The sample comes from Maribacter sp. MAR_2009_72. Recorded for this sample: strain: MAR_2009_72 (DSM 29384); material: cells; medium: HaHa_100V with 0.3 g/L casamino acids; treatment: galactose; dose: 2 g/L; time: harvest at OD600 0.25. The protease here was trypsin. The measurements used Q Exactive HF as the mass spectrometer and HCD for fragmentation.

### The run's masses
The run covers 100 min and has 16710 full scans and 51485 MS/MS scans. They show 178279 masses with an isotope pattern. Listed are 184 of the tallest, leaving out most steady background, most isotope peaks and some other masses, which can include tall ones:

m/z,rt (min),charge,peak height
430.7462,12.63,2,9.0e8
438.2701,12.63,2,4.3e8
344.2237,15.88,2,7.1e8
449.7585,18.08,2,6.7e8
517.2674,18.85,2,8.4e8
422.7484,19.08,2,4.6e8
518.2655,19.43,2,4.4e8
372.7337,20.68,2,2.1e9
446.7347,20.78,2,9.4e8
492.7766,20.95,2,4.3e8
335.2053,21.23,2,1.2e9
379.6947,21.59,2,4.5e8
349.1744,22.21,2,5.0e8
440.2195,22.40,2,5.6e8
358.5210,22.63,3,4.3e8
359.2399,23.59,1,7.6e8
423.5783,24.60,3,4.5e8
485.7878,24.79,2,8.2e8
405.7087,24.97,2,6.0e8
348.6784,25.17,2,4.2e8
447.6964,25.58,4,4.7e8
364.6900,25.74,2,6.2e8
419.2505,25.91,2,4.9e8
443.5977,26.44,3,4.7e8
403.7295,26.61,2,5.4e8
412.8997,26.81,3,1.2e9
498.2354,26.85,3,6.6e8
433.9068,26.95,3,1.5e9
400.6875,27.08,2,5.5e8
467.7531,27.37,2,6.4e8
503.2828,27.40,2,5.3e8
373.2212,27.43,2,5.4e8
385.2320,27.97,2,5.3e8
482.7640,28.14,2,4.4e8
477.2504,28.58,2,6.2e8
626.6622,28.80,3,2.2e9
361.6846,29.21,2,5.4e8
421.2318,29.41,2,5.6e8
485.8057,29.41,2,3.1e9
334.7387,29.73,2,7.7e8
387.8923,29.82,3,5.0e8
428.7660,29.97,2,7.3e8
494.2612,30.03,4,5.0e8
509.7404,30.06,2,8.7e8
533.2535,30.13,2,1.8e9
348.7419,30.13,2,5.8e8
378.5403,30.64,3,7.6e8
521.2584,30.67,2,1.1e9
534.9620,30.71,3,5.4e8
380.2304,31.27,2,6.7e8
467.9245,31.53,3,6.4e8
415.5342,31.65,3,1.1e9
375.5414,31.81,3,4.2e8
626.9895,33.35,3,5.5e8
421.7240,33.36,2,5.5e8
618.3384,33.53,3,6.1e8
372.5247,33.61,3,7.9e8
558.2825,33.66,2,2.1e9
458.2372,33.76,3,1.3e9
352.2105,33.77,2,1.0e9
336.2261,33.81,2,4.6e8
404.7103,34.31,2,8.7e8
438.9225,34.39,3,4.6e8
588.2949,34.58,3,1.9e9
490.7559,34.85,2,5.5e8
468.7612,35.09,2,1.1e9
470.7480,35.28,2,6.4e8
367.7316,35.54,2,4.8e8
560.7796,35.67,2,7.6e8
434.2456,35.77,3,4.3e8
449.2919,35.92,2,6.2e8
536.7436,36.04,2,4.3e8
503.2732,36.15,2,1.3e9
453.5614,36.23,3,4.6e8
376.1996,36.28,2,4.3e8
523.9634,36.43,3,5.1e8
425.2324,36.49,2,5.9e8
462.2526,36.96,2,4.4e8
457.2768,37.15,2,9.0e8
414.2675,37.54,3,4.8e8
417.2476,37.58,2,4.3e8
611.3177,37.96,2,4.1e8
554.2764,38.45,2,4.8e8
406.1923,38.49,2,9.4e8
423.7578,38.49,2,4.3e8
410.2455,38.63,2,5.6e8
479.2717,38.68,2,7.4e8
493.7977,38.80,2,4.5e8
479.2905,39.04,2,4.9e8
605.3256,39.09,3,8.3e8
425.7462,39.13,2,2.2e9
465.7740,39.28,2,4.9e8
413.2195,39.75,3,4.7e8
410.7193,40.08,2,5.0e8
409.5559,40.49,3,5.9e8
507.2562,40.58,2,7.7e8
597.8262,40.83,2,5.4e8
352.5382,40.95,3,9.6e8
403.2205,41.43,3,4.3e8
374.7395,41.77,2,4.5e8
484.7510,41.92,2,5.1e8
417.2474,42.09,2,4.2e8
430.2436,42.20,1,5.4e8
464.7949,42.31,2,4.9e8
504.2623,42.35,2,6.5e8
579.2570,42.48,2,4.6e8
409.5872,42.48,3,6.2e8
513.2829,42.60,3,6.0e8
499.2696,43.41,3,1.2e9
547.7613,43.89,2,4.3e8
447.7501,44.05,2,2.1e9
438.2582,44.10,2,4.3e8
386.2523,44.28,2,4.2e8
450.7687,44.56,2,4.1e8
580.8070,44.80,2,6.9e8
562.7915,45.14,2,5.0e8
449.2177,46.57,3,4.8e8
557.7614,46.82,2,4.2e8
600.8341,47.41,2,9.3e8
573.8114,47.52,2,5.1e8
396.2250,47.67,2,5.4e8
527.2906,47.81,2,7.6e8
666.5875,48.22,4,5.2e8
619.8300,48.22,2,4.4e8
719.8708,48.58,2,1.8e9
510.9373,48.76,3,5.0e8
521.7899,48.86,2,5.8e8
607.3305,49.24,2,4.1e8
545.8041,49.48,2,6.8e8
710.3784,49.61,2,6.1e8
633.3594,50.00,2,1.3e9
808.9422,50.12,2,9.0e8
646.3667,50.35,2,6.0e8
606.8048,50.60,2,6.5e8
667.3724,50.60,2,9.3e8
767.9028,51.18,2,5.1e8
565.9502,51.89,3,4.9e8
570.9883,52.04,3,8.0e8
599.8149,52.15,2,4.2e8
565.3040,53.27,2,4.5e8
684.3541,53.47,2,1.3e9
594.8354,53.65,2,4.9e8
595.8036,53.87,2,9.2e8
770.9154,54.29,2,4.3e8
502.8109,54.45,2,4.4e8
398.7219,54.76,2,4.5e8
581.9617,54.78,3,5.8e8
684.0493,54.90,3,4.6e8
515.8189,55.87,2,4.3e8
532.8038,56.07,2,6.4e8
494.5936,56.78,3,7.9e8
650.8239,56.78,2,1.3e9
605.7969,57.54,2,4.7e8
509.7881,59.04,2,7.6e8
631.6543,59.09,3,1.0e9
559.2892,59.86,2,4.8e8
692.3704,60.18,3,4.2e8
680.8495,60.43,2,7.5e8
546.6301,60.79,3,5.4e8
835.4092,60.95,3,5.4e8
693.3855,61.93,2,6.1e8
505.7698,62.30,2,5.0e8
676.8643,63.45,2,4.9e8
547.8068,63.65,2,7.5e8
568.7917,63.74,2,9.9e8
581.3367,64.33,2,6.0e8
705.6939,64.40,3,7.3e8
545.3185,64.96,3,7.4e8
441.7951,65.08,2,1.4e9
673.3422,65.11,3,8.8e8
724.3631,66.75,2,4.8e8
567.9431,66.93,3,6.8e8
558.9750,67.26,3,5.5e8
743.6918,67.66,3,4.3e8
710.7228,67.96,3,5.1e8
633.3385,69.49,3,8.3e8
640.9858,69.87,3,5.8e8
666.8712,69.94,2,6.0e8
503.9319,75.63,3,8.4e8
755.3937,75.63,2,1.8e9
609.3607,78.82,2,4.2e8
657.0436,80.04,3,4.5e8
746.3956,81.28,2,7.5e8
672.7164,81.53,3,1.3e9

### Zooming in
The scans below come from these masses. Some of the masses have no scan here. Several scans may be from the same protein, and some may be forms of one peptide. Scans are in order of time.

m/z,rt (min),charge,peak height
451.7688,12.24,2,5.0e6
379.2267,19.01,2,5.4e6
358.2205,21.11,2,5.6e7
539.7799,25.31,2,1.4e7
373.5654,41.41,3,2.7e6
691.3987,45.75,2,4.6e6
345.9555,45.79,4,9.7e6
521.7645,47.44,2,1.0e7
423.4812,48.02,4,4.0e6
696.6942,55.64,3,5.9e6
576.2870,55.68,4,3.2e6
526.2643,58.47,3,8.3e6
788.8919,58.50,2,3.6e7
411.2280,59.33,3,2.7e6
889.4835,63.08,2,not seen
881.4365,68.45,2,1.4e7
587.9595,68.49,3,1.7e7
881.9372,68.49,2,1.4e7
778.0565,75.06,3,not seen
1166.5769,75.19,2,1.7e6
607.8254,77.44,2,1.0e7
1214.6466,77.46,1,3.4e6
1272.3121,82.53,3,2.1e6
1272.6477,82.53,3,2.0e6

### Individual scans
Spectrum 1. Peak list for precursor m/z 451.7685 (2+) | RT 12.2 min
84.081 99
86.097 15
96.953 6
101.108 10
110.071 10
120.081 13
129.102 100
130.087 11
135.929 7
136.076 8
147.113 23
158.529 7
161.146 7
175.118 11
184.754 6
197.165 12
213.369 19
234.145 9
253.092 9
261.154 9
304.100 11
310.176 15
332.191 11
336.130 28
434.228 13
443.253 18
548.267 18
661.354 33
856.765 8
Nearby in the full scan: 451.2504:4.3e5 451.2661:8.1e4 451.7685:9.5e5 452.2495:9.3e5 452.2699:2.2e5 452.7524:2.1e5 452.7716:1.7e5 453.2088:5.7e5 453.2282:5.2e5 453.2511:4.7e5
Assignments: 84.081 (immonium K-NH3), 86.097 (immonium L/I), 101.108 (a1), 129.102 (y1-H2O), 130.087 (y1-NH3), 147.113 (y1), 261.154 (y3), 332.191 (y4), 443.253 (prec-NH3(2+)), 548.267 (y6), 661.354 (y7)
Top candidate: KLISEAGGK
Certainty: probable, 95%

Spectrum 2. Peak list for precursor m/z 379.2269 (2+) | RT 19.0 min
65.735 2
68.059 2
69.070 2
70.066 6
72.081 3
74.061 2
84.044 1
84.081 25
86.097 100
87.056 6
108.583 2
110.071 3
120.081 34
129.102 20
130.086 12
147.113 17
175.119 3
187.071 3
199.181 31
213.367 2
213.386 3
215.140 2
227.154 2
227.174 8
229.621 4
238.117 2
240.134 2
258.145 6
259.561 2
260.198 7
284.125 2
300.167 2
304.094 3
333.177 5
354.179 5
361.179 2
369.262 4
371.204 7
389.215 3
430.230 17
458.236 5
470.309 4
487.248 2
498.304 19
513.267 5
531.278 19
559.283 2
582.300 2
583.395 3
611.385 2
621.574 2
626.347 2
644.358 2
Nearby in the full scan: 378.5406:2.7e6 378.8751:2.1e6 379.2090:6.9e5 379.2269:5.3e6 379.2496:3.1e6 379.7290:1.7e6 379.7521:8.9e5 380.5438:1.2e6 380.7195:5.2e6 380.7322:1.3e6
Assignments: 70.066 (immonium P), 74.061 (immonium T), 84.044 (immonium E-H2O), 84.081 (immonium K-NH3), 86.097 (immonium L/I), 129.102 (y1-H2O), 130.086 (y1-NH3), 147.113 (y1), 187.071 (GE internal), 199.181 (a2), 215.140 (IT internal), 227.174 (b2), 258.145 (y2-H2O), 284.125 (PGE internal), 333.177 (y3), 430.230 (y4), 513.267 (y5-H2O), 531.278 (y5), 626.347 (y6-H2O), 644.358 (y6)
Top candidate: IITPGEK
Certainty: confident, 99%
From: ATP-dependent zinc metalloprotease FtsH (ftsH, A0A1H4J9T0, Maribacter dokdonensis)

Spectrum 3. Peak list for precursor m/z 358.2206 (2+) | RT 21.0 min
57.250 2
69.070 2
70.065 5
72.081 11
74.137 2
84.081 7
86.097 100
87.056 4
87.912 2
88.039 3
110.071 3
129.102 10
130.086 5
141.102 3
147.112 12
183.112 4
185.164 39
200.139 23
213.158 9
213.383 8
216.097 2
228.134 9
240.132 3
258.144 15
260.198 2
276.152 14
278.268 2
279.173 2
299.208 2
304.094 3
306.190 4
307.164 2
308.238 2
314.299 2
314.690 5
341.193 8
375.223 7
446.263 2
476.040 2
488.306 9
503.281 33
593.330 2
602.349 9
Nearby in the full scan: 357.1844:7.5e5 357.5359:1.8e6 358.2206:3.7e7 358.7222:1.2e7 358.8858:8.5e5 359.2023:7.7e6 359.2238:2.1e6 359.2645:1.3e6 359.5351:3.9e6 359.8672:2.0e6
Assignments: 72.081 (immonium V), 84.081 (immonium K-NH3), 86.097 (immonium L/I), 129.102 (y1-H2O), 130.086 (y1-NH3), 147.112 (y1), 185.164 (a2), 213.158 (b2), 228.134 (GGL internal), 258.144 (y2-H2O), 276.152 (y2), 446.263 (y4), 503.281 (y5), 602.349 (y6)
Top candidate: IVGGLEK
Certainty: probable, 85%
From: ATP-dependent zinc metalloprotease FtsH (ftsH, A0A1H4J9T0, Maribacter dokdonensis)

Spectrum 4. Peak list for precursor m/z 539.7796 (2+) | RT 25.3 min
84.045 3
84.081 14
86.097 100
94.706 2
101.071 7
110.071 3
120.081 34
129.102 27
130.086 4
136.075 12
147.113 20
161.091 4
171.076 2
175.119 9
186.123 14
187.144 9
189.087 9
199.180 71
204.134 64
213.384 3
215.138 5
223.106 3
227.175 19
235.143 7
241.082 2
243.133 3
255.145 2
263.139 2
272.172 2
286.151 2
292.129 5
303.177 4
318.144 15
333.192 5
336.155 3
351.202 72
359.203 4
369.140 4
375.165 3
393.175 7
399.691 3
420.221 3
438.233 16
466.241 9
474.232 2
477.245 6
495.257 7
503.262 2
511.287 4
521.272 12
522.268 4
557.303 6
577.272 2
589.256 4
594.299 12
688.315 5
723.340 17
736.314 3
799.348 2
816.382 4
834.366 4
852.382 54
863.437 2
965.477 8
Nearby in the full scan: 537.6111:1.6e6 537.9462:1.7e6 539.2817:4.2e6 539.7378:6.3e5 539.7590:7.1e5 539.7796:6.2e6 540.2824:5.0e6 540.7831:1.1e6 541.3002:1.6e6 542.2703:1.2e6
Assignments: 84.045 (immonium E-H2O), 86.097 (immonium L/I), 101.071 (immonium Q), 136.075 (immonium Y), 175.119 (y1), 199.180 (a2), 215.138 (IE-CO internal), 227.175 (b2), 243.133 (IE internal), 286.151 (y2-NH3), 292.129 (QY internal), 303.177 (y2), 466.241 (y3), 474.232 (y7-H2O(2+)), 577.272 (y4-NH3), 594.299 (y4), 723.340 (y5), 834.366 (y6-H2O), 852.382 (y6)
Top candidate: IIEEQYQR
Certainty: confident, 99%
From: ATP-dependent zinc metalloprotease FtsH (ftsH, A0A1H4J9T0, Maribacter dokdonensis)

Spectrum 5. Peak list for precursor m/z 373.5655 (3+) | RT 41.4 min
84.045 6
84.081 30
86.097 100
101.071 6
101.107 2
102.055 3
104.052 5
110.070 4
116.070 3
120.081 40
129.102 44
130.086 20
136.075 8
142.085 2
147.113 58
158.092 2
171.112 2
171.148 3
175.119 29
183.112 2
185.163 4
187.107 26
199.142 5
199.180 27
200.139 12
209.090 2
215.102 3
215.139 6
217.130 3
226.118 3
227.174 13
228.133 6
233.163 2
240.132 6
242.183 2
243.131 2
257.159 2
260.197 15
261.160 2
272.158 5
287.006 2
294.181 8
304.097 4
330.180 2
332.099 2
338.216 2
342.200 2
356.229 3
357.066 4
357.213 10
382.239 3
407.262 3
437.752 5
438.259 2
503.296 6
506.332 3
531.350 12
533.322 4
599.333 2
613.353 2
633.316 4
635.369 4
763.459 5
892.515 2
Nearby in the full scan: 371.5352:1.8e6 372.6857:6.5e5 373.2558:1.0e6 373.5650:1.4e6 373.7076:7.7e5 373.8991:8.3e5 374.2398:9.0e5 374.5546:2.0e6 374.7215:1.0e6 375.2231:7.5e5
Assignments: 84.045 (immonium E-H2O), 84.081 (immonium K-NH3), 86.097 (immonium L/I), 101.107 (immonium K), 102.055 (immonium E), 120.081 (immonium F), 129.102 (y1-H2O), 130.086 (y1-NH3), 147.113 (y1), 199.180 (a2), 215.139 (LE-CO internal), 227.174 (b2), 233.163 (IF-CO internal), 243.131 (LE internal), 261.160 (IF internal), 294.181 (y2), 342.200 (EVI internal), 357.213 (KEV internal), 382.239 (y6(2+)), 407.262 (y3), 437.752 (y7-H2O(2+)), 503.296 (y8(2+)), 506.332 (y4), 613.353 (b5), 635.369 (y5), 763.459 (y6), 892.515 (y7)
Top candidate: LLEKEVIFK
Certainty: confident, 99%
From: ATP-dependent zinc metalloprotease FtsH (ftsH, A0A1H4J9T0, Maribacter dokdonensis)

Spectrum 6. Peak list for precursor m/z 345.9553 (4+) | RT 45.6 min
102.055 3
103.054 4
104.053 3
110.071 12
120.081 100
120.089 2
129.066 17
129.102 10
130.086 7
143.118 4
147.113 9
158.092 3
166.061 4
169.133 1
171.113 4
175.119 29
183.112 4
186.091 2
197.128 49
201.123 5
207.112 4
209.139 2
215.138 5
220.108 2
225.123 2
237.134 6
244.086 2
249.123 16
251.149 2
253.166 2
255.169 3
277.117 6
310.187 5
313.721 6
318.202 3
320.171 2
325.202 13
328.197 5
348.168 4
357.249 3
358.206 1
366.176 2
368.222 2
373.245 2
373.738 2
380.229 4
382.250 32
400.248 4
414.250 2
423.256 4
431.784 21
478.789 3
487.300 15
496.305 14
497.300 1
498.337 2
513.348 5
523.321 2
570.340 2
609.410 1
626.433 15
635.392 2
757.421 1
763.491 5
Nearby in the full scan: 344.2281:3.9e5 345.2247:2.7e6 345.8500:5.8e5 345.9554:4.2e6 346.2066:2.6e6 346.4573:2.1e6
Assignments: 102.055 (a1), 110.071 (immonium H), 120.081 (immonium F), 129.102 (y1-H2O), 130.086 (y1-NH3), 147.113 (y1), 209.139 (VH-CO internal), 215.138 (a2), 225.123 (b2-H2O), 237.134 (VH internal), 249.123 (FE-CO internal), 251.149 (HL internal), 255.169 (y6(3+)), 277.117 (FE internal), 313.721 (y5(2+)), 348.168 (EVH-H2O internal), 357.249 (y3), 366.176 (EVH internal), 373.738 (y6-NH3(2+)), 380.229 (y9(3+)), 382.250 (y6(2+)), 431.784 (y7(2+)), 487.300 (y8-H2O(2+)), 496.305 (y8(2+)), 513.348 (y4), 609.410 (y5-NH3), 626.433 (y5), 763.491 (y6)
Top candidate: EIFEVHLRPIK
Certainty: confident, 99%
From: ATP-dependent zinc metalloprotease FtsH (ftsH, A0A1H4J9T0, Maribacter dokdonensis)

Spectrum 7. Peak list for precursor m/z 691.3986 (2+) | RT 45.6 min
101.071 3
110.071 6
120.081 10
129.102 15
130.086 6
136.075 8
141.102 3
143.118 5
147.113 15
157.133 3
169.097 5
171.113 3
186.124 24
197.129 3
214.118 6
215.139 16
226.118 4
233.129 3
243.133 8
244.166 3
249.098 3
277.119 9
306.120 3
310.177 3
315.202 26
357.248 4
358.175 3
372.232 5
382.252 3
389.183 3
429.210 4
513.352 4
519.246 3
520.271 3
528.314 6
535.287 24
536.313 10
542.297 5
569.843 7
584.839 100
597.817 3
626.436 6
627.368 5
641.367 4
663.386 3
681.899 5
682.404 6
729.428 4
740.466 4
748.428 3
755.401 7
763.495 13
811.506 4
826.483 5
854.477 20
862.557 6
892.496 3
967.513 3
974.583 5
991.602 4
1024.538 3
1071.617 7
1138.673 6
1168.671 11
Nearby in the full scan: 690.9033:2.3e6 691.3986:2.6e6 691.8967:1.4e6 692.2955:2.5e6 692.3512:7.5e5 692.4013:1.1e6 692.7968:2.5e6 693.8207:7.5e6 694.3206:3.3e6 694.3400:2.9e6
Assignments: 110.071 (immonium H), 120.081 (immonium F), 129.102 (y1-H2O), 130.086 (y1-NH3), 147.113 (y1), 215.139 (a2), 243.133 (b2), 357.248 (y3), 382.252 (y6(2+)), 513.352 (y4), 519.246 (b4), 569.843 (y9(2+)), 626.436 (y5), 681.899 (prec-H2O(2+)), 682.404 (prec-H2O(2+) iso1), 763.495 (y6), 862.557 (y7), 974.583 (y8-NH3), 991.602 (y8), 1024.538 (b8), 1138.673 (y9)
Top candidate: EIFEVHLRPIK picked at isotope +1
Certainty: probable, 90%
From: ATP-dependent zinc metalloprotease FtsH (ftsH, A0A1H4J9T0, Maribacter dokdonensis)

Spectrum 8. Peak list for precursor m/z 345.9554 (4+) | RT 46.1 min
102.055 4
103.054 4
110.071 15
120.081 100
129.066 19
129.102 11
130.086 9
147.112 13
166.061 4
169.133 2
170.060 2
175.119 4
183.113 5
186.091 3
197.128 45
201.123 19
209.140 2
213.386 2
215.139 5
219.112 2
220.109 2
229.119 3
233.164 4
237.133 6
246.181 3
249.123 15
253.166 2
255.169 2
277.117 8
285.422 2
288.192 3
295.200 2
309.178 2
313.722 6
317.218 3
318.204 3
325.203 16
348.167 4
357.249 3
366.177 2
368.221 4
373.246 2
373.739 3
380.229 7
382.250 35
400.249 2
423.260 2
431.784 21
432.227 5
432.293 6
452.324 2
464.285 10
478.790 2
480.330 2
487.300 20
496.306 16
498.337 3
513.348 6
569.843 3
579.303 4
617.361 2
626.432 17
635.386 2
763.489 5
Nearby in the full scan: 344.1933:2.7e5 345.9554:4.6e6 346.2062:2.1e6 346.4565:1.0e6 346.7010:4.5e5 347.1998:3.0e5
The same precursor as scan 6. The peaks in common include that scan's y5, y5(2+), y6, y6(2+), y6(3+), y7(2+), y8(2+) and y9(3+).
Assignments: 102.055 (a1), 110.071 (immonium H), 120.081 (immonium F), 129.102 (y1-H2O), 130.086 (y1-NH3), 147.112 (y1), 201.123 (EV-CO internal), 209.140 (VH-CO internal), 215.139 (a2), 229.119 (EV internal), 237.133 (VH internal), 249.123 (FE-CO internal), 255.169 (y6(3+)), 277.117 (FE internal), 285.422 (y9(4+)), 288.192 (y7(3+)), 313.722 (y5(2+)), 348.167 (EVH-H2O internal), 357.249 (y3), 366.177 (EVH internal), 373.739 (y6-NH3(2+)), 380.229 (y9(3+)), 382.250 (y6(2+)), 431.784 (y7(2+)), 480.330 (LRPI internal), 487.300 (y8-H2O(2+)), 496.306 (y8(2+)), 513.348 (y4), 569.843 (y9(2+)), 626.432 (y5), 763.489 (y6)
Top candidate: EIFEVHLRPIK
Certainty: confident, 99%
From: ATP-dependent zinc metalloprotease FtsH (ftsH, A0A1H4J9T0, Maribacter dokdonensis)

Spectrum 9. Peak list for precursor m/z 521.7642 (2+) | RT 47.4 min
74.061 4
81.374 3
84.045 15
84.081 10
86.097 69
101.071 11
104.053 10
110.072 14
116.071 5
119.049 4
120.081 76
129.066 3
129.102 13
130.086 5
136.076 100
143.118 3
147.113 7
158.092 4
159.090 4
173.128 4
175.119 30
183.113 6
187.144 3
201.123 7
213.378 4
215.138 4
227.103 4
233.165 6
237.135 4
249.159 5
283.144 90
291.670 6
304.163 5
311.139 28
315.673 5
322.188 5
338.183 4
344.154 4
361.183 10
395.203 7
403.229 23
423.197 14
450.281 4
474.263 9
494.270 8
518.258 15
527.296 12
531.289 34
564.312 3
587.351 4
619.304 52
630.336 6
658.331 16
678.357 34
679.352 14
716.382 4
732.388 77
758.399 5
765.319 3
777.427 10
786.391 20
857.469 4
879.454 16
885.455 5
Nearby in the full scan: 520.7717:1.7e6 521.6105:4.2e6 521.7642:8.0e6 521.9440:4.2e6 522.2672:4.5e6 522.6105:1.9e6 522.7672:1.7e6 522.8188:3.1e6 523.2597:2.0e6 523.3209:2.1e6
Assignments: 74.061 (immonium T), 84.045 (immonium E-H2O), 86.097 (immonium L/I), 120.081 (immonium F), 136.076 (immonium Y), 158.092 (y1-NH3), 175.119 (y1), 187.144 (IT-CO internal), 215.138 (IT internal), 283.144 (a2), 304.163 (y2), 311.139 (b2), 403.229 (y3), 518.258 (y4), 619.304 (y5), 732.388 (y6), 879.454 (y7)
Top candidate: YFITDVER
Certainty: confident, 99%

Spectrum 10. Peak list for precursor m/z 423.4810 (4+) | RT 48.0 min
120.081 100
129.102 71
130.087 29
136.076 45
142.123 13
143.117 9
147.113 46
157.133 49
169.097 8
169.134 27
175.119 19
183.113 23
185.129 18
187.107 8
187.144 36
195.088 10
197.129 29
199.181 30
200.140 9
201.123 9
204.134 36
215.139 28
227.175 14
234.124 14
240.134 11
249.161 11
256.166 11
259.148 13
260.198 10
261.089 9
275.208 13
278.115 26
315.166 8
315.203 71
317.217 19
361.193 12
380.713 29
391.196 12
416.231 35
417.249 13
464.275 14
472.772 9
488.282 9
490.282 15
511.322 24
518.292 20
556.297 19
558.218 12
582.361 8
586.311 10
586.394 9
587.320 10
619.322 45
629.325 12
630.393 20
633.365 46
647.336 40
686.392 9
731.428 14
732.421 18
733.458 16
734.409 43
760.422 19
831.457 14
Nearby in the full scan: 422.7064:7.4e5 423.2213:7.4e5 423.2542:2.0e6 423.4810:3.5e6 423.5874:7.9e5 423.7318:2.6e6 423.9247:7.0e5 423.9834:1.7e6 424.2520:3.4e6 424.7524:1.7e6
Assignments: 120.081 (immonium F), 129.102 (y1-H2O), 130.087 (y1-NH3), 147.113 (y1), 234.124 (a2), 275.208 (y2), 315.166 (y5-H2O(2+)), 380.713 (y6(2+)), 416.231 (y7(2+)), 472.772 (y8(2+)), 518.292 (y4), 629.325 (y5-H2O), 647.336 (y5), 760.422 (y6), 831.457 (y7)
Top candidate: NFEKDILALENEKK
Certainty: confident, 99%
From: ATP-dependent zinc metalloprotease FtsH (ftsH, A0A1H4J9T0, Maribacter dokdonensis)

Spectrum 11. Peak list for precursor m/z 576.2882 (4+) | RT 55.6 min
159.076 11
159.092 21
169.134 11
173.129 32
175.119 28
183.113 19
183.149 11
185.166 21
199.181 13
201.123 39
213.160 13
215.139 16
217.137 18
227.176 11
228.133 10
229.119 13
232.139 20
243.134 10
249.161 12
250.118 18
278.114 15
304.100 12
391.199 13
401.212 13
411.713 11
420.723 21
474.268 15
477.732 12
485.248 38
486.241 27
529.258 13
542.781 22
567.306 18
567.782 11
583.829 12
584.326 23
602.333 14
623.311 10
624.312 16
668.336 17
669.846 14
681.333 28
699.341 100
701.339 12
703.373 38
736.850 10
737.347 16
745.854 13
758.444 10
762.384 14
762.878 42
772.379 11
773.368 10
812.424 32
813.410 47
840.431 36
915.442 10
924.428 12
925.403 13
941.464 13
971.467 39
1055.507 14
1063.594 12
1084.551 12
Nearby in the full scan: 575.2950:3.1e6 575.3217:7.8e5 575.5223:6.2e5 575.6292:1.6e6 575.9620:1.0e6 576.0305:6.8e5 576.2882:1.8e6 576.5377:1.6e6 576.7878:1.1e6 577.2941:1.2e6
Assignments: 175.119 (y1), 201.123 (EV-CO internal), 215.139 (LE-CO internal), 229.119 (EV internal), 232.139 (y2), 243.134 (LE internal), 250.118 (NY-CO internal), 278.114 (NY internal), 391.199 (NYI internal), 411.713 (y7-H2O(2+)), 420.723 (y7(2+)), 474.268 (y4), 477.732 (y8-NH3(2+)), 485.248 (b4), 486.241 (y8(2+)), 542.781 (y9(2+)), 584.326 (b5), 602.333 (y5), 624.312 (y10(2+)), 681.333 (y11(2+)), 699.341 (b6), 703.373 (y6), 736.850 (y12-H2O(2+)), 737.347 (y12-NH3(2+)), 745.854 (y12(2+)), 812.424 (b7), 840.431 (y7), 924.428 (b8-NH3), 941.464 (b8), 971.467 (y8), 1055.507 (b9), 1084.551 (y9)
Top candidate: ARQEVDLENYIMHTQIEGR
Certainty: confident, 99%

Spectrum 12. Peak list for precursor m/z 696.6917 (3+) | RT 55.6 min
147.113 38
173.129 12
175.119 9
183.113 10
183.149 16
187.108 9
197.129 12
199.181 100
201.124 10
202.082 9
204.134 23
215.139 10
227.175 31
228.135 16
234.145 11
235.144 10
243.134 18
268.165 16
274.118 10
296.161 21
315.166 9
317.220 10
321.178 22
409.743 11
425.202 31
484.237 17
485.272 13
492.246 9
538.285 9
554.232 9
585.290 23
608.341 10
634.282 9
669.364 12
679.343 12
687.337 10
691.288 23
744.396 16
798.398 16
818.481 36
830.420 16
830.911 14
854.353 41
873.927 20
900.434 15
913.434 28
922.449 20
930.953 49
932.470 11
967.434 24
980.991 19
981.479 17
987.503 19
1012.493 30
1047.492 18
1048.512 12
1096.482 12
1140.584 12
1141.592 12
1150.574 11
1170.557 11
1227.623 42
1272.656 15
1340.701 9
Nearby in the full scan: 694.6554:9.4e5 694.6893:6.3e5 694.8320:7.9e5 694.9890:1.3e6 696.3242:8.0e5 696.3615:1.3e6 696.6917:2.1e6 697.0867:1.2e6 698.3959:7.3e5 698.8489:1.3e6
Assignments: 147.113 (y1), 199.181 (a2), 227.175 (b2), 234.145 (y2), 315.166 (LNS internal), 321.178 (y3), 484.237 (y4), 485.272 (b5), 538.285 (b10(2+)), 585.290 (y5), 830.911 (y15(2+)), 922.449 (y17-H2O(2+)), 1272.656 (b12-NH3)
Top candidate: ILNSGDFISKVDDVTYSSK
Certainty: confident, 99%

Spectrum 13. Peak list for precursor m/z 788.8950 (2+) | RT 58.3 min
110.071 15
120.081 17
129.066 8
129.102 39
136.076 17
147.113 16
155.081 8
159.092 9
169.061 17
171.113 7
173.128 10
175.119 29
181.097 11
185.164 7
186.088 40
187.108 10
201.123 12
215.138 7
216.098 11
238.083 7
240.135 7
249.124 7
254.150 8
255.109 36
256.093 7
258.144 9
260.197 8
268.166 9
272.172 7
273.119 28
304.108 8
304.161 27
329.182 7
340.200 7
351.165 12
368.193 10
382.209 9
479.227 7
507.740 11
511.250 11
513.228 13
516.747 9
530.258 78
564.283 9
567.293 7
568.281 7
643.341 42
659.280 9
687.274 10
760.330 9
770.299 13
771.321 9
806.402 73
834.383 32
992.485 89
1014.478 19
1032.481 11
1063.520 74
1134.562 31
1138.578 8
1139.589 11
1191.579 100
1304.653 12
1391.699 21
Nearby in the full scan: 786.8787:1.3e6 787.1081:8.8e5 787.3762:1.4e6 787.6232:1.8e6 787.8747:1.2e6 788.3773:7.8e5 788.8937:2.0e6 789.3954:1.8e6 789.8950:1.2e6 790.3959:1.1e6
Assignments: 129.066 (GA internal), 136.076 (immonium Y), 159.092 (immonium W), 169.061 (b2-NH3), 171.113 (LG internal), 173.128 (SL-CO internal), 175.119 (y1), 186.088 (b2), 201.123 (SL internal), 216.098 (QS internal), 240.135 (SLG-H2O internal), 255.109 (b3-H2O), 256.093 (b3-NH3), 258.144 (SLG internal), 273.119 (b3), 304.161 (y2), 329.182 (QSL internal), 368.193 (b4-H2O), 513.228 (y4-NH3), 530.258 (y4), 567.293 (b7-H2O), 643.341 (y5), 806.402 (y6), 992.485 (y7), 1063.520 (y8), 1134.562 (y9), 1191.579 (y10), 1304.653 (y11), 1391.699 (y12)
Top candidate: GQSLGAAWYLPEER
Certainty: confident, 99%
From: ATP-dependent zinc metalloprotease FtsH (ftsH, A0A1H4J9T0, Maribacter dokdonensis)

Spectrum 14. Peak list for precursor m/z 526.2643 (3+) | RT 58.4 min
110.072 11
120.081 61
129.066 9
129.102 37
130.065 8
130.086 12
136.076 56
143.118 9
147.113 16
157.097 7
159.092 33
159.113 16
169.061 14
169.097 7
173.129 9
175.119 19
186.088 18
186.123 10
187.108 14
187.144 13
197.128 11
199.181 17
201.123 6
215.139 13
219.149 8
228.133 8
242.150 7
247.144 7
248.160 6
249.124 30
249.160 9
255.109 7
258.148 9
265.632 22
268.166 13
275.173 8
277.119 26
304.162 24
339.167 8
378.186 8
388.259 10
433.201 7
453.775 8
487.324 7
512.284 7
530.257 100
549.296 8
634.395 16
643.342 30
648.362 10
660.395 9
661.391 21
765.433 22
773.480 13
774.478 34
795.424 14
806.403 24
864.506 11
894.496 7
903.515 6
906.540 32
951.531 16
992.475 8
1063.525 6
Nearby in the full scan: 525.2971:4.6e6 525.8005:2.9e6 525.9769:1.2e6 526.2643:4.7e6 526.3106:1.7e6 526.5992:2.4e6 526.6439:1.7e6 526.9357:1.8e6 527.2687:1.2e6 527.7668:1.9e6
Same neutral mass as scan 13, at another charge and at about the same time. Shared peaks include that scan's b2, y1, y2, y4, y5, y6, y7 and y8.
Assignments: 136.076 (immonium Y), 159.092 (immonium W), 169.061 (b2-NH3), 175.119 (y1), 186.088 (b2), 242.150 (LGA internal), 255.109 (b3-H2O), 265.632 (y4(2+)), 304.162 (y2), 433.201 (y3), 530.257 (y4), 643.342 (y5), 806.403 (y6), 992.475 (y7), 1063.525 (y8)
Top candidate: GQSLGAAWYLPEER
Certainty: confident, 99%
From: ATP-dependent zinc metalloprotease FtsH (ftsH, A0A1H4J9T0, Maribacter dokdonensis)

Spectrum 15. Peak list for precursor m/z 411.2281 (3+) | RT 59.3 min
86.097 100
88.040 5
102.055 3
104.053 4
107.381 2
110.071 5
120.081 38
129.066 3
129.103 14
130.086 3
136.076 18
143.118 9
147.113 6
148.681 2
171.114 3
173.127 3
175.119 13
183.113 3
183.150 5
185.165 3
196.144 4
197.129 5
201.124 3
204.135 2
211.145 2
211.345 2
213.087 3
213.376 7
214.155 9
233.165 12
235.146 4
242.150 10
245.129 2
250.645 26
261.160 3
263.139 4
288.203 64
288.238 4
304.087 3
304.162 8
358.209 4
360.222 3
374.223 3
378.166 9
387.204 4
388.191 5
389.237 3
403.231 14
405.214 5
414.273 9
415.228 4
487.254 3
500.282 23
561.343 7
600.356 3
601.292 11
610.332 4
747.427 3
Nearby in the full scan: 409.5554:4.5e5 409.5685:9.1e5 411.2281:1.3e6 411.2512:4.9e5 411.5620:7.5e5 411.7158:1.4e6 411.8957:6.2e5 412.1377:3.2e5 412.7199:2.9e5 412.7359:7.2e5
Assignments: 86.097 (immonium L/I), 88.040 (immonium D), 136.076 (immonium Y), 175.119 (y1), 183.150 (LP-CO internal), 211.145 (LP internal), 213.087 (PD internal), 214.155 (a2), 235.146 (YV-CO internal), 242.150 (b2), 250.645 (y4(2+)), 263.139 (YV internal), 288.203 (y2), 378.166 (YVD internal), 387.204 (b3-H2O), 388.191 (b3-NH3), 403.231 (y3), 405.214 (b3), 487.254 (b4-NH3), 500.282 (y4)
Top candidate: QIYVDLPDIR
Certainty: confident, 99%
From: ATP-dependent zinc metalloprotease FtsH (ftsH, A0A1H4J9T0, Maribacter dokdonensis)

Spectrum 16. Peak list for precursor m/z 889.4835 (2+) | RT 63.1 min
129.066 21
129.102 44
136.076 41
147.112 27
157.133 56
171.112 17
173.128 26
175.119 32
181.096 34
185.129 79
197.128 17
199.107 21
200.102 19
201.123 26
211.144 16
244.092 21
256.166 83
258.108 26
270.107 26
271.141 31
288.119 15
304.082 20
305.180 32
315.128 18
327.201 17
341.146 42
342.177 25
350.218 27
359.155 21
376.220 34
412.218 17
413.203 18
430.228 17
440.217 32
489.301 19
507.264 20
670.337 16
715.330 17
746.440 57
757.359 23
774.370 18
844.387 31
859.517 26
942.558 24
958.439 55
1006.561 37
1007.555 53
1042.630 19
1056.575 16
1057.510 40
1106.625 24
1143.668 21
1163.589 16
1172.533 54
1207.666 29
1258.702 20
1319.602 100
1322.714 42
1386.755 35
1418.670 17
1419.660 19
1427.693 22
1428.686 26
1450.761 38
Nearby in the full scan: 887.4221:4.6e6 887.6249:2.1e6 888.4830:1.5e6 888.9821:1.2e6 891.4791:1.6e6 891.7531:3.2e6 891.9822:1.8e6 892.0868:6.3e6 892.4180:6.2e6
Assignments: none
Top candidate: not identified
A peptide near this m/z would explain some peaks: AIAAGADTVM[Oxidation]LGSLLAGTK (2+, m/z 888.48): 147.112 (y1), 185.129 (b2), 256.166 (b3), 305.180 (y3), 327.201 (b4), 376.220 (y4), 489.301 (y5), 746.440 (y8), 1006.561 (y10)

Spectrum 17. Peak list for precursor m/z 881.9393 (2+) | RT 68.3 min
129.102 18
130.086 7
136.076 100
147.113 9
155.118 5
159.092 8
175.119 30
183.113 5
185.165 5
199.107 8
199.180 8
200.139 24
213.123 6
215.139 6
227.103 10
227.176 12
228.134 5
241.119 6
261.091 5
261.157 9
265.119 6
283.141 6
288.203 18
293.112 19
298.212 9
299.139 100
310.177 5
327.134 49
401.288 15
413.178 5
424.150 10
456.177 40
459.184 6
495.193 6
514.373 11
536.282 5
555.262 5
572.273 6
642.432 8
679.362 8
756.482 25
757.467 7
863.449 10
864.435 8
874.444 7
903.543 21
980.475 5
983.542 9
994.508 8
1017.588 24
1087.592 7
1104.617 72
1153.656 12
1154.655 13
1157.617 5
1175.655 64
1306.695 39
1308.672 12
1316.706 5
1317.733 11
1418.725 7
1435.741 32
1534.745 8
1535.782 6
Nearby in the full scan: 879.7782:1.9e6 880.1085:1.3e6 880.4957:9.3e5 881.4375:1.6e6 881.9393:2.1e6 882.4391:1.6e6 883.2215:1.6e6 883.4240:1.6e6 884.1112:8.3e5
Assignments: 136.076 (immonium Y), 175.119 (y1), 199.180 (LL-CO internal), 227.176 (LL internal), 261.091 (EM internal), 265.119 (YE-CO internal), 288.203 (y2), 293.112 (YE internal), 299.139 (a2), 327.134 (b2), 401.288 (y3), 456.177 (b3), 495.193 (YEMA internal), 514.373 (y4), 642.432 (y5), 903.543 (y7), 1017.588 (y8), 1087.592 (y9-NH3), 1104.617 (y9), 1175.655 (y10), 1306.695 (y11), 1435.741 (y12)
Top candidate: YYEMASNFNQLLLR picked at isotope +1
Certainty: confident, 99%
From: DUF2490 domain-containing protein (SAMN05192545_0987, A0ABY0U7W7, Maribacter dokdonensis)

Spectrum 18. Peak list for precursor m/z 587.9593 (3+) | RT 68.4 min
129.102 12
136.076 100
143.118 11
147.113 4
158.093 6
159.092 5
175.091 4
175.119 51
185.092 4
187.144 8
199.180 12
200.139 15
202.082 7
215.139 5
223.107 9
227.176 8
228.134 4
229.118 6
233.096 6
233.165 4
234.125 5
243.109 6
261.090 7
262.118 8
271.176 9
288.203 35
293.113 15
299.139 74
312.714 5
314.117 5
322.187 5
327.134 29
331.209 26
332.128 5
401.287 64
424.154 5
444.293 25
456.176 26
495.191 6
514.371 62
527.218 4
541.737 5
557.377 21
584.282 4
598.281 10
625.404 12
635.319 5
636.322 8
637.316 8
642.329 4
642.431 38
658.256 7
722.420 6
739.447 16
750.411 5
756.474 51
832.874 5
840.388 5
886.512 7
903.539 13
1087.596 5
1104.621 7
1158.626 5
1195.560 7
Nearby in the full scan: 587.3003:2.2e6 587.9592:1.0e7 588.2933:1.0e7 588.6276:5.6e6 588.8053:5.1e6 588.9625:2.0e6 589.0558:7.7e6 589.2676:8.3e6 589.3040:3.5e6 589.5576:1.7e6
Assignments: 136.076 (immonium Y), 158.093 (y1-NH3), 175.119 (y1), 199.180 (LL-CO internal), 202.082 (SN internal), 227.176 (LL internal), 233.096 (EM-CO internal), 234.125 (NF-CO internal), 243.109 (NQ internal), 261.090 (EM internal), 262.118 (NF internal), 271.176 (y2-NH3), 288.203 (y2), 293.113 (YE internal), 299.139 (a2), 314.117 (EMA-H2O internal), 327.134 (b2), 332.128 (EMA internal), 401.287 (y3), 424.154 (YEM internal), 456.176 (b3), 495.191 (YEMA internal), 514.371 (y4), 625.404 (y5-NH3), 642.431 (y5), 658.256 (b5), 739.447 (y6-NH3), 756.474 (y6), 886.512 (y7-NH3), 903.539 (y7), 1087.596 (y9-NH3), 1104.621 (y9), 1158.626 (y10-NH3)
Top candidate: YYEMASNFNQLLLR
Certainty: confident, 99%
From: DUF2490 domain-containing protein (SAMN05192545_0987, A0ABY0U7W7, Maribacter dokdonensis)
Looks chimeric with: SYPHHTPDFLIDDSGLLLGVR (4+, m/z 588.81): 331.209 (y3), 444.293 (y4), 557.377 (y5), 1195.560 (b10)

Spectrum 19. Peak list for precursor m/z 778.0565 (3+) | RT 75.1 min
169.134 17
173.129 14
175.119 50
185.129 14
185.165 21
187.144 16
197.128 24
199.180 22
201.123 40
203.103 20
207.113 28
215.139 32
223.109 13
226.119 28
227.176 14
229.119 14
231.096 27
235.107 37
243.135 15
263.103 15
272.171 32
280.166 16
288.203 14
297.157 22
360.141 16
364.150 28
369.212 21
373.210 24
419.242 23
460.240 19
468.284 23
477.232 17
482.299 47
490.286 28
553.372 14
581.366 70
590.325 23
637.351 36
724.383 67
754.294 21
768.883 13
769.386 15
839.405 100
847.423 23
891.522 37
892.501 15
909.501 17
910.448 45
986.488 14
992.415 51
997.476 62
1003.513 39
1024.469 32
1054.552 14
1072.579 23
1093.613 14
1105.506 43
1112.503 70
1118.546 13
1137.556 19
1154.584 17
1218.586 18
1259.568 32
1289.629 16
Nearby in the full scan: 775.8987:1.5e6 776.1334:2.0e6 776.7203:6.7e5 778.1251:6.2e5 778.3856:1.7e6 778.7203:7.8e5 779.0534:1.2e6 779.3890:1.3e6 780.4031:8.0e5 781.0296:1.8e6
Assignments: 169.134 (a2), 173.129 (VT-CO internal), 175.119 (y1), 185.129 (AL internal), 197.128 (b2), 201.123 (VT internal), 207.113 (SF-CO internal), 235.107 (SF internal), 263.103 (FD internal), 288.203 (y2), 369.212 (PVTA internal), 419.242 (y3), 468.284 (b5), 482.299 (PVTAL internal), 490.286 (y4), 553.372 (a6), 581.366 (b6), 637.351 (y5), 724.383 (y6), 839.405 (y7), 909.501 (b10), 910.448 (y8), 997.476 (y9), 1054.552 (b11-H2O), 1072.579 (b11), 1112.503 (y10), 1259.568 (y11)
Top candidate: VPVTALPGSSYFDSADSFAMIR picked at isotope +1
Certainty: probable, 90%

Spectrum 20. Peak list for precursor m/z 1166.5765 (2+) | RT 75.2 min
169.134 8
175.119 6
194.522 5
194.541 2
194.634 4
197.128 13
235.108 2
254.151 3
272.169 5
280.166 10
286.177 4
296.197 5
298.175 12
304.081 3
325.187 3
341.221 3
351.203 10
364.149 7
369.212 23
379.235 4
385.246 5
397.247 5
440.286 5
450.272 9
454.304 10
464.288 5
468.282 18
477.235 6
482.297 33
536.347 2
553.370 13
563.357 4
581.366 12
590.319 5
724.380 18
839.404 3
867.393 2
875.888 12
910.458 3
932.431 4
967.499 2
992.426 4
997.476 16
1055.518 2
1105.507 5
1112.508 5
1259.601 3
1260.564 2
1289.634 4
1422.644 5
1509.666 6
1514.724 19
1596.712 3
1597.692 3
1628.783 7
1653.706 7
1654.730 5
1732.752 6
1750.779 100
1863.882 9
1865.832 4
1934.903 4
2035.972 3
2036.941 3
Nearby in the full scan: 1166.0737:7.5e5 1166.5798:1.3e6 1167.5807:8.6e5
Assignments: 169.134 (a2), 175.119 (y1), 197.128 (b2), 235.108 (SF internal), 280.166 (PVT-H2O internal), 286.177 (TAL internal), 296.197 (b3), 298.175 (PVT internal), 369.212 (PVTA internal), 379.235 (b4-H2O), 385.246 (VTAL internal), 397.247 (b4), 440.286 (a5), 450.272 (b5-H2O), 468.282 (b5), 482.297 (PVTAL internal), 553.370 (a6), 563.357 (b6-H2O), 581.366 (b6), 724.380 (y6), 839.404 (y7), 867.393 (y16-NH3(2+)), 875.888 (y16(2+)), 910.458 (y8), 932.431 (y17(2+)), 997.476 (y9), 1112.508 (y10), 1422.644 (y12), 1509.666 (y13), 1596.712 (y14), 1653.706 (y15), 1732.752 (y16-H2O), 1750.779 (y16), 1863.882 (y17), 1934.903 (y18), 2035.972 (y19)
Top candidate: VPVTALPGSSYFDSADSFAMIR picked at isotope +1
Certainty: confident, 99%

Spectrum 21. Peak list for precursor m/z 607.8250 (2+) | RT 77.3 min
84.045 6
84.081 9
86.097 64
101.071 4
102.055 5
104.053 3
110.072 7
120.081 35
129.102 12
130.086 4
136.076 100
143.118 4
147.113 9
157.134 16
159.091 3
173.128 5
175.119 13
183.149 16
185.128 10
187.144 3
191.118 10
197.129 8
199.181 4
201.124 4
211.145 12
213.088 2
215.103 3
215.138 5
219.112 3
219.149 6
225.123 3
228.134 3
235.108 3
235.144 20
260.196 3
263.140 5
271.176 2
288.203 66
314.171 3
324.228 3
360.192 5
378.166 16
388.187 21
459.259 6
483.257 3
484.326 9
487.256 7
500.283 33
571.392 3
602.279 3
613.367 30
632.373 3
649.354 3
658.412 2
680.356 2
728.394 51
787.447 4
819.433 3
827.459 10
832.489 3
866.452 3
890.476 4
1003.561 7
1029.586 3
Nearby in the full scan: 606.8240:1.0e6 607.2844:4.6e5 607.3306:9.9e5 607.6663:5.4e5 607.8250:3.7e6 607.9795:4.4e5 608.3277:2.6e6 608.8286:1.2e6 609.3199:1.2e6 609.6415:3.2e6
Relative to scan 15, this peptide measures about 17.03 Da lighter. Shared peaks include that scan's y1, y2 and y4. Shifted by that mass: that scan's b2 to 225.123, b3 to 388.187.
Assignments: 84.045 (a1), 86.097 (immonium L/I), 101.071 (immonium Q), 136.076 (immonium Y), 175.119 (y1), 183.149 (LP-CO internal), 197.129 (a2), 211.145 (LP internal), 213.088 (PD internal), 215.103 (VD internal), 225.123 (b2), 235.144 (YV-CO internal), 263.140 (YV internal), 271.176 (y2-NH3), 288.203 (y2), 360.192 (a3), 378.166 (YVD internal), 388.187 (b3), 459.259 (a4), 483.257 (y4-NH3), 487.256 (b4), 500.283 (y4), 602.279 (b5), 613.367 (y5), 728.394 (y6), 827.459 (y7)
Top candidate: [Gln->pyro-Glu]-QIYVDLPDIR
Certainty: confident, 99%
From: ATP-dependent zinc metalloprotease FtsH (ftsH, A0A1H4J9T0, Maribacter dokdonensis)

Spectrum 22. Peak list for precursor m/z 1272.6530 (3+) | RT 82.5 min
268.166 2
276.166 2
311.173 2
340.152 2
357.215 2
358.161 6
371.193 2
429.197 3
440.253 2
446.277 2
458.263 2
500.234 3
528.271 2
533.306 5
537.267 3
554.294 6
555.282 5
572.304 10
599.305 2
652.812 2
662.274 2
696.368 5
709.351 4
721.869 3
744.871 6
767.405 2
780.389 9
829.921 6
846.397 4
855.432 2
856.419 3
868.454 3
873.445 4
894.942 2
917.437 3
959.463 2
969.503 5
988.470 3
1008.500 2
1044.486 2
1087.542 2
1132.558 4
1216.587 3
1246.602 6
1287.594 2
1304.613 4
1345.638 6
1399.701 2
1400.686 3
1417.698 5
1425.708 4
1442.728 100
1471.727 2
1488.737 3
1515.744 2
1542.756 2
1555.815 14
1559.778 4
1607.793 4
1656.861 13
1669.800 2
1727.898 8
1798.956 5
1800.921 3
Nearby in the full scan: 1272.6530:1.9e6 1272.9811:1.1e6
Assignments: 268.166 (b3-H2O), 276.166 (y2), 311.173 (PVN internal), 340.152 (VEE-H2O internal), 357.215 (b4), 358.161 (VEE internal), 371.193 (DAIA internal), 429.197 (AVEE internal), 440.253 (b5-H2O), 446.277 (y4), 458.263 (b5), 533.306 (y5), 554.294 (b6-H2O), 555.282 (b6-NH3), 572.304 (b6), 696.368 (y6), 709.351 (b8-NH3), 721.869 (y13(2+)), 767.405 (y7), 855.432 (b9-H2O), 856.419 (b9-NH3), 868.454 (y8), 873.445 (b9), 969.503 (y9), 1132.558 (y10), 1246.602 (y11), 1287.594 (b14-NH3), 1304.613 (b14), 1417.698 (b15), 1425.708 (y13-NH3), 1442.728 (y13), 1488.737 (b16), 1542.756 (b17-NH3), 1555.815 (y14), 1559.778 (b17), 1656.861 (y15), 1727.898 (y16)
Top candidate: ITAATNPGFSTGDAIAAVEEVAATLPVNYTTAYSGLTR picked at isotope +2
Certainty: confident, 99%

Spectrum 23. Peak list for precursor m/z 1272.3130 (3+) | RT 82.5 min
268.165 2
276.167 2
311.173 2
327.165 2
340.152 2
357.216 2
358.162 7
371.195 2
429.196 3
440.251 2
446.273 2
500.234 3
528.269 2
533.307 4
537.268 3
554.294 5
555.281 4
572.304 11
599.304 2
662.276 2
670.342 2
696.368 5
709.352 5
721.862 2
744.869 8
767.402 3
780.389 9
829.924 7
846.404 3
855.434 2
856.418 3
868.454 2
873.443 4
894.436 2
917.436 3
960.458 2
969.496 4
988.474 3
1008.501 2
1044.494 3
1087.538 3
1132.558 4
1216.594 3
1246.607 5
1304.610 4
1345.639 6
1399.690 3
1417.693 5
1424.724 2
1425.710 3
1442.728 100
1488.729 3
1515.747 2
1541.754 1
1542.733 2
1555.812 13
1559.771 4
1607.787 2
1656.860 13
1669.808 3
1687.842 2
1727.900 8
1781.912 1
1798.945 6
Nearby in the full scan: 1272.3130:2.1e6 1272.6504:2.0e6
Assignments: 268.165 (b3-H2O), 276.167 (y2), 311.173 (PVN internal), 340.152 (VEE-H2O internal), 357.216 (b4), 358.162 (VEE internal), 371.195 (DAIA internal), 429.196 (AVEE internal), 440.251 (b5-H2O), 446.273 (y4), 533.307 (y5), 554.294 (b6-H2O), 555.281 (b6-NH3), 572.304 (b6), 696.368 (y6), 709.352 (b8-NH3), 721.862 (y13(2+)), 767.402 (y7), 855.434 (b9-H2O), 856.418 (b9-NH3), 868.454 (y8), 873.443 (b9), 969.496 (y9), 1044.494 (b11-NH3), 1132.558 (y10), 1246.607 (y11), 1304.610 (b14), 1399.690 (b15-H2O), 1417.693 (b15), 1424.724 (y13-H2O), 1425.710 (y13-NH3), 1442.728 (y13), 1488.729 (b16), 1541.754 (b17-H2O), 1542.733 (b17-NH3), 1555.812 (y14), 1559.771 (b17), 1656.860 (y15), 1727.900 (y16), 1781.912 (y17-NH3), 1798.945 (y17)
Top candidate: ITAATNPGFSTGDAIAAVEEVAATLPVNYTTAYSGLTR picked at isotope +1
Certainty: confident, 99%

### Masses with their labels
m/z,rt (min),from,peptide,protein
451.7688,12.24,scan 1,KLISEAGGK,-
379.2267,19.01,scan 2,IITPGEK,ftsH
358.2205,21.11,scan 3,IVGGLEK,ftsH
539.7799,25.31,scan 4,IIEEQYQR,ftsH
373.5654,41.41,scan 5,LLEKEVIFK,ftsH
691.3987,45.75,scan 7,EIFEVHLRPIK picked at isotope +1,ftsH
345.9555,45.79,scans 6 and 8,EIFEVHLRPIK,ftsH
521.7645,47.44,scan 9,YFITDVER,-
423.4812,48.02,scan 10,NFEKDILALENEKK,ftsH
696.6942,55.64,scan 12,ILNSGDFISKVDDVTYSSK,-
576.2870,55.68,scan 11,ARQEVDLENYIMHTQIEGR,-
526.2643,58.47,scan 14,GQSLGAAWYLPEER,ftsH
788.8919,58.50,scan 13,GQSLGAAWYLPEER,ftsH
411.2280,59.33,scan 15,QIYVDLPDIR,ftsH
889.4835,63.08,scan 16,unknown,-
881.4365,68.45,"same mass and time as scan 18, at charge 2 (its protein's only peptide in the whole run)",YYEMASNFNQLLLR,DUF2490 domain-containing protein (A0ABY0U7W7) (rests on one peptide)
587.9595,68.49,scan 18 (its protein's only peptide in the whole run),YYEMASNFNQLLLR,DUF2490 domain-containing protein (A0ABY0U7W7) (rests on one peptide)
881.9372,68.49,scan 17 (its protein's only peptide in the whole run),YYEMASNFNQLLLR picked at isotope +1,DUF2490 domain-containing protein (A0ABY0U7W7) (rests on one peptide)
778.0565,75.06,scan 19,VPVTALPGSSYFDSADSFAMIR picked at isotope +1,-
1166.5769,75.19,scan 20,VPVTALPGSSYFDSADSFAMIR picked at isotope +1,-
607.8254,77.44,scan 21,[Gln->pyro-Glu]-QIYVDLPDIR,ftsH
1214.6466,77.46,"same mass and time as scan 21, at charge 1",[Gln->pyro-Glu]-QIYVDLPDIR,ftsH
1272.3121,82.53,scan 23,ITAATNPGFSTGDAIAAVEEVAATLPVNYTTAYSGLTR picked at isotope +1,-
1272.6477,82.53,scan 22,ITAATNPGFSTGDAIAAVEEVAATLPVNYTTAYSGLTR picked at isotope +2,-

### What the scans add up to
- Scans 2, 3, 4, 5, 6, 7, 8, 10, 13, 14, 15 and 21: 8 peptides of ATP-dependent zinc metalloprotease FtsH (ftsH, A0A1H4J9T0, Maribacter dokdonensis). These scans cover residues 361-370, 374-384, 437-443, 447-453, 485-498, 590-597, 616-624 and 635-648 of its 667 residues.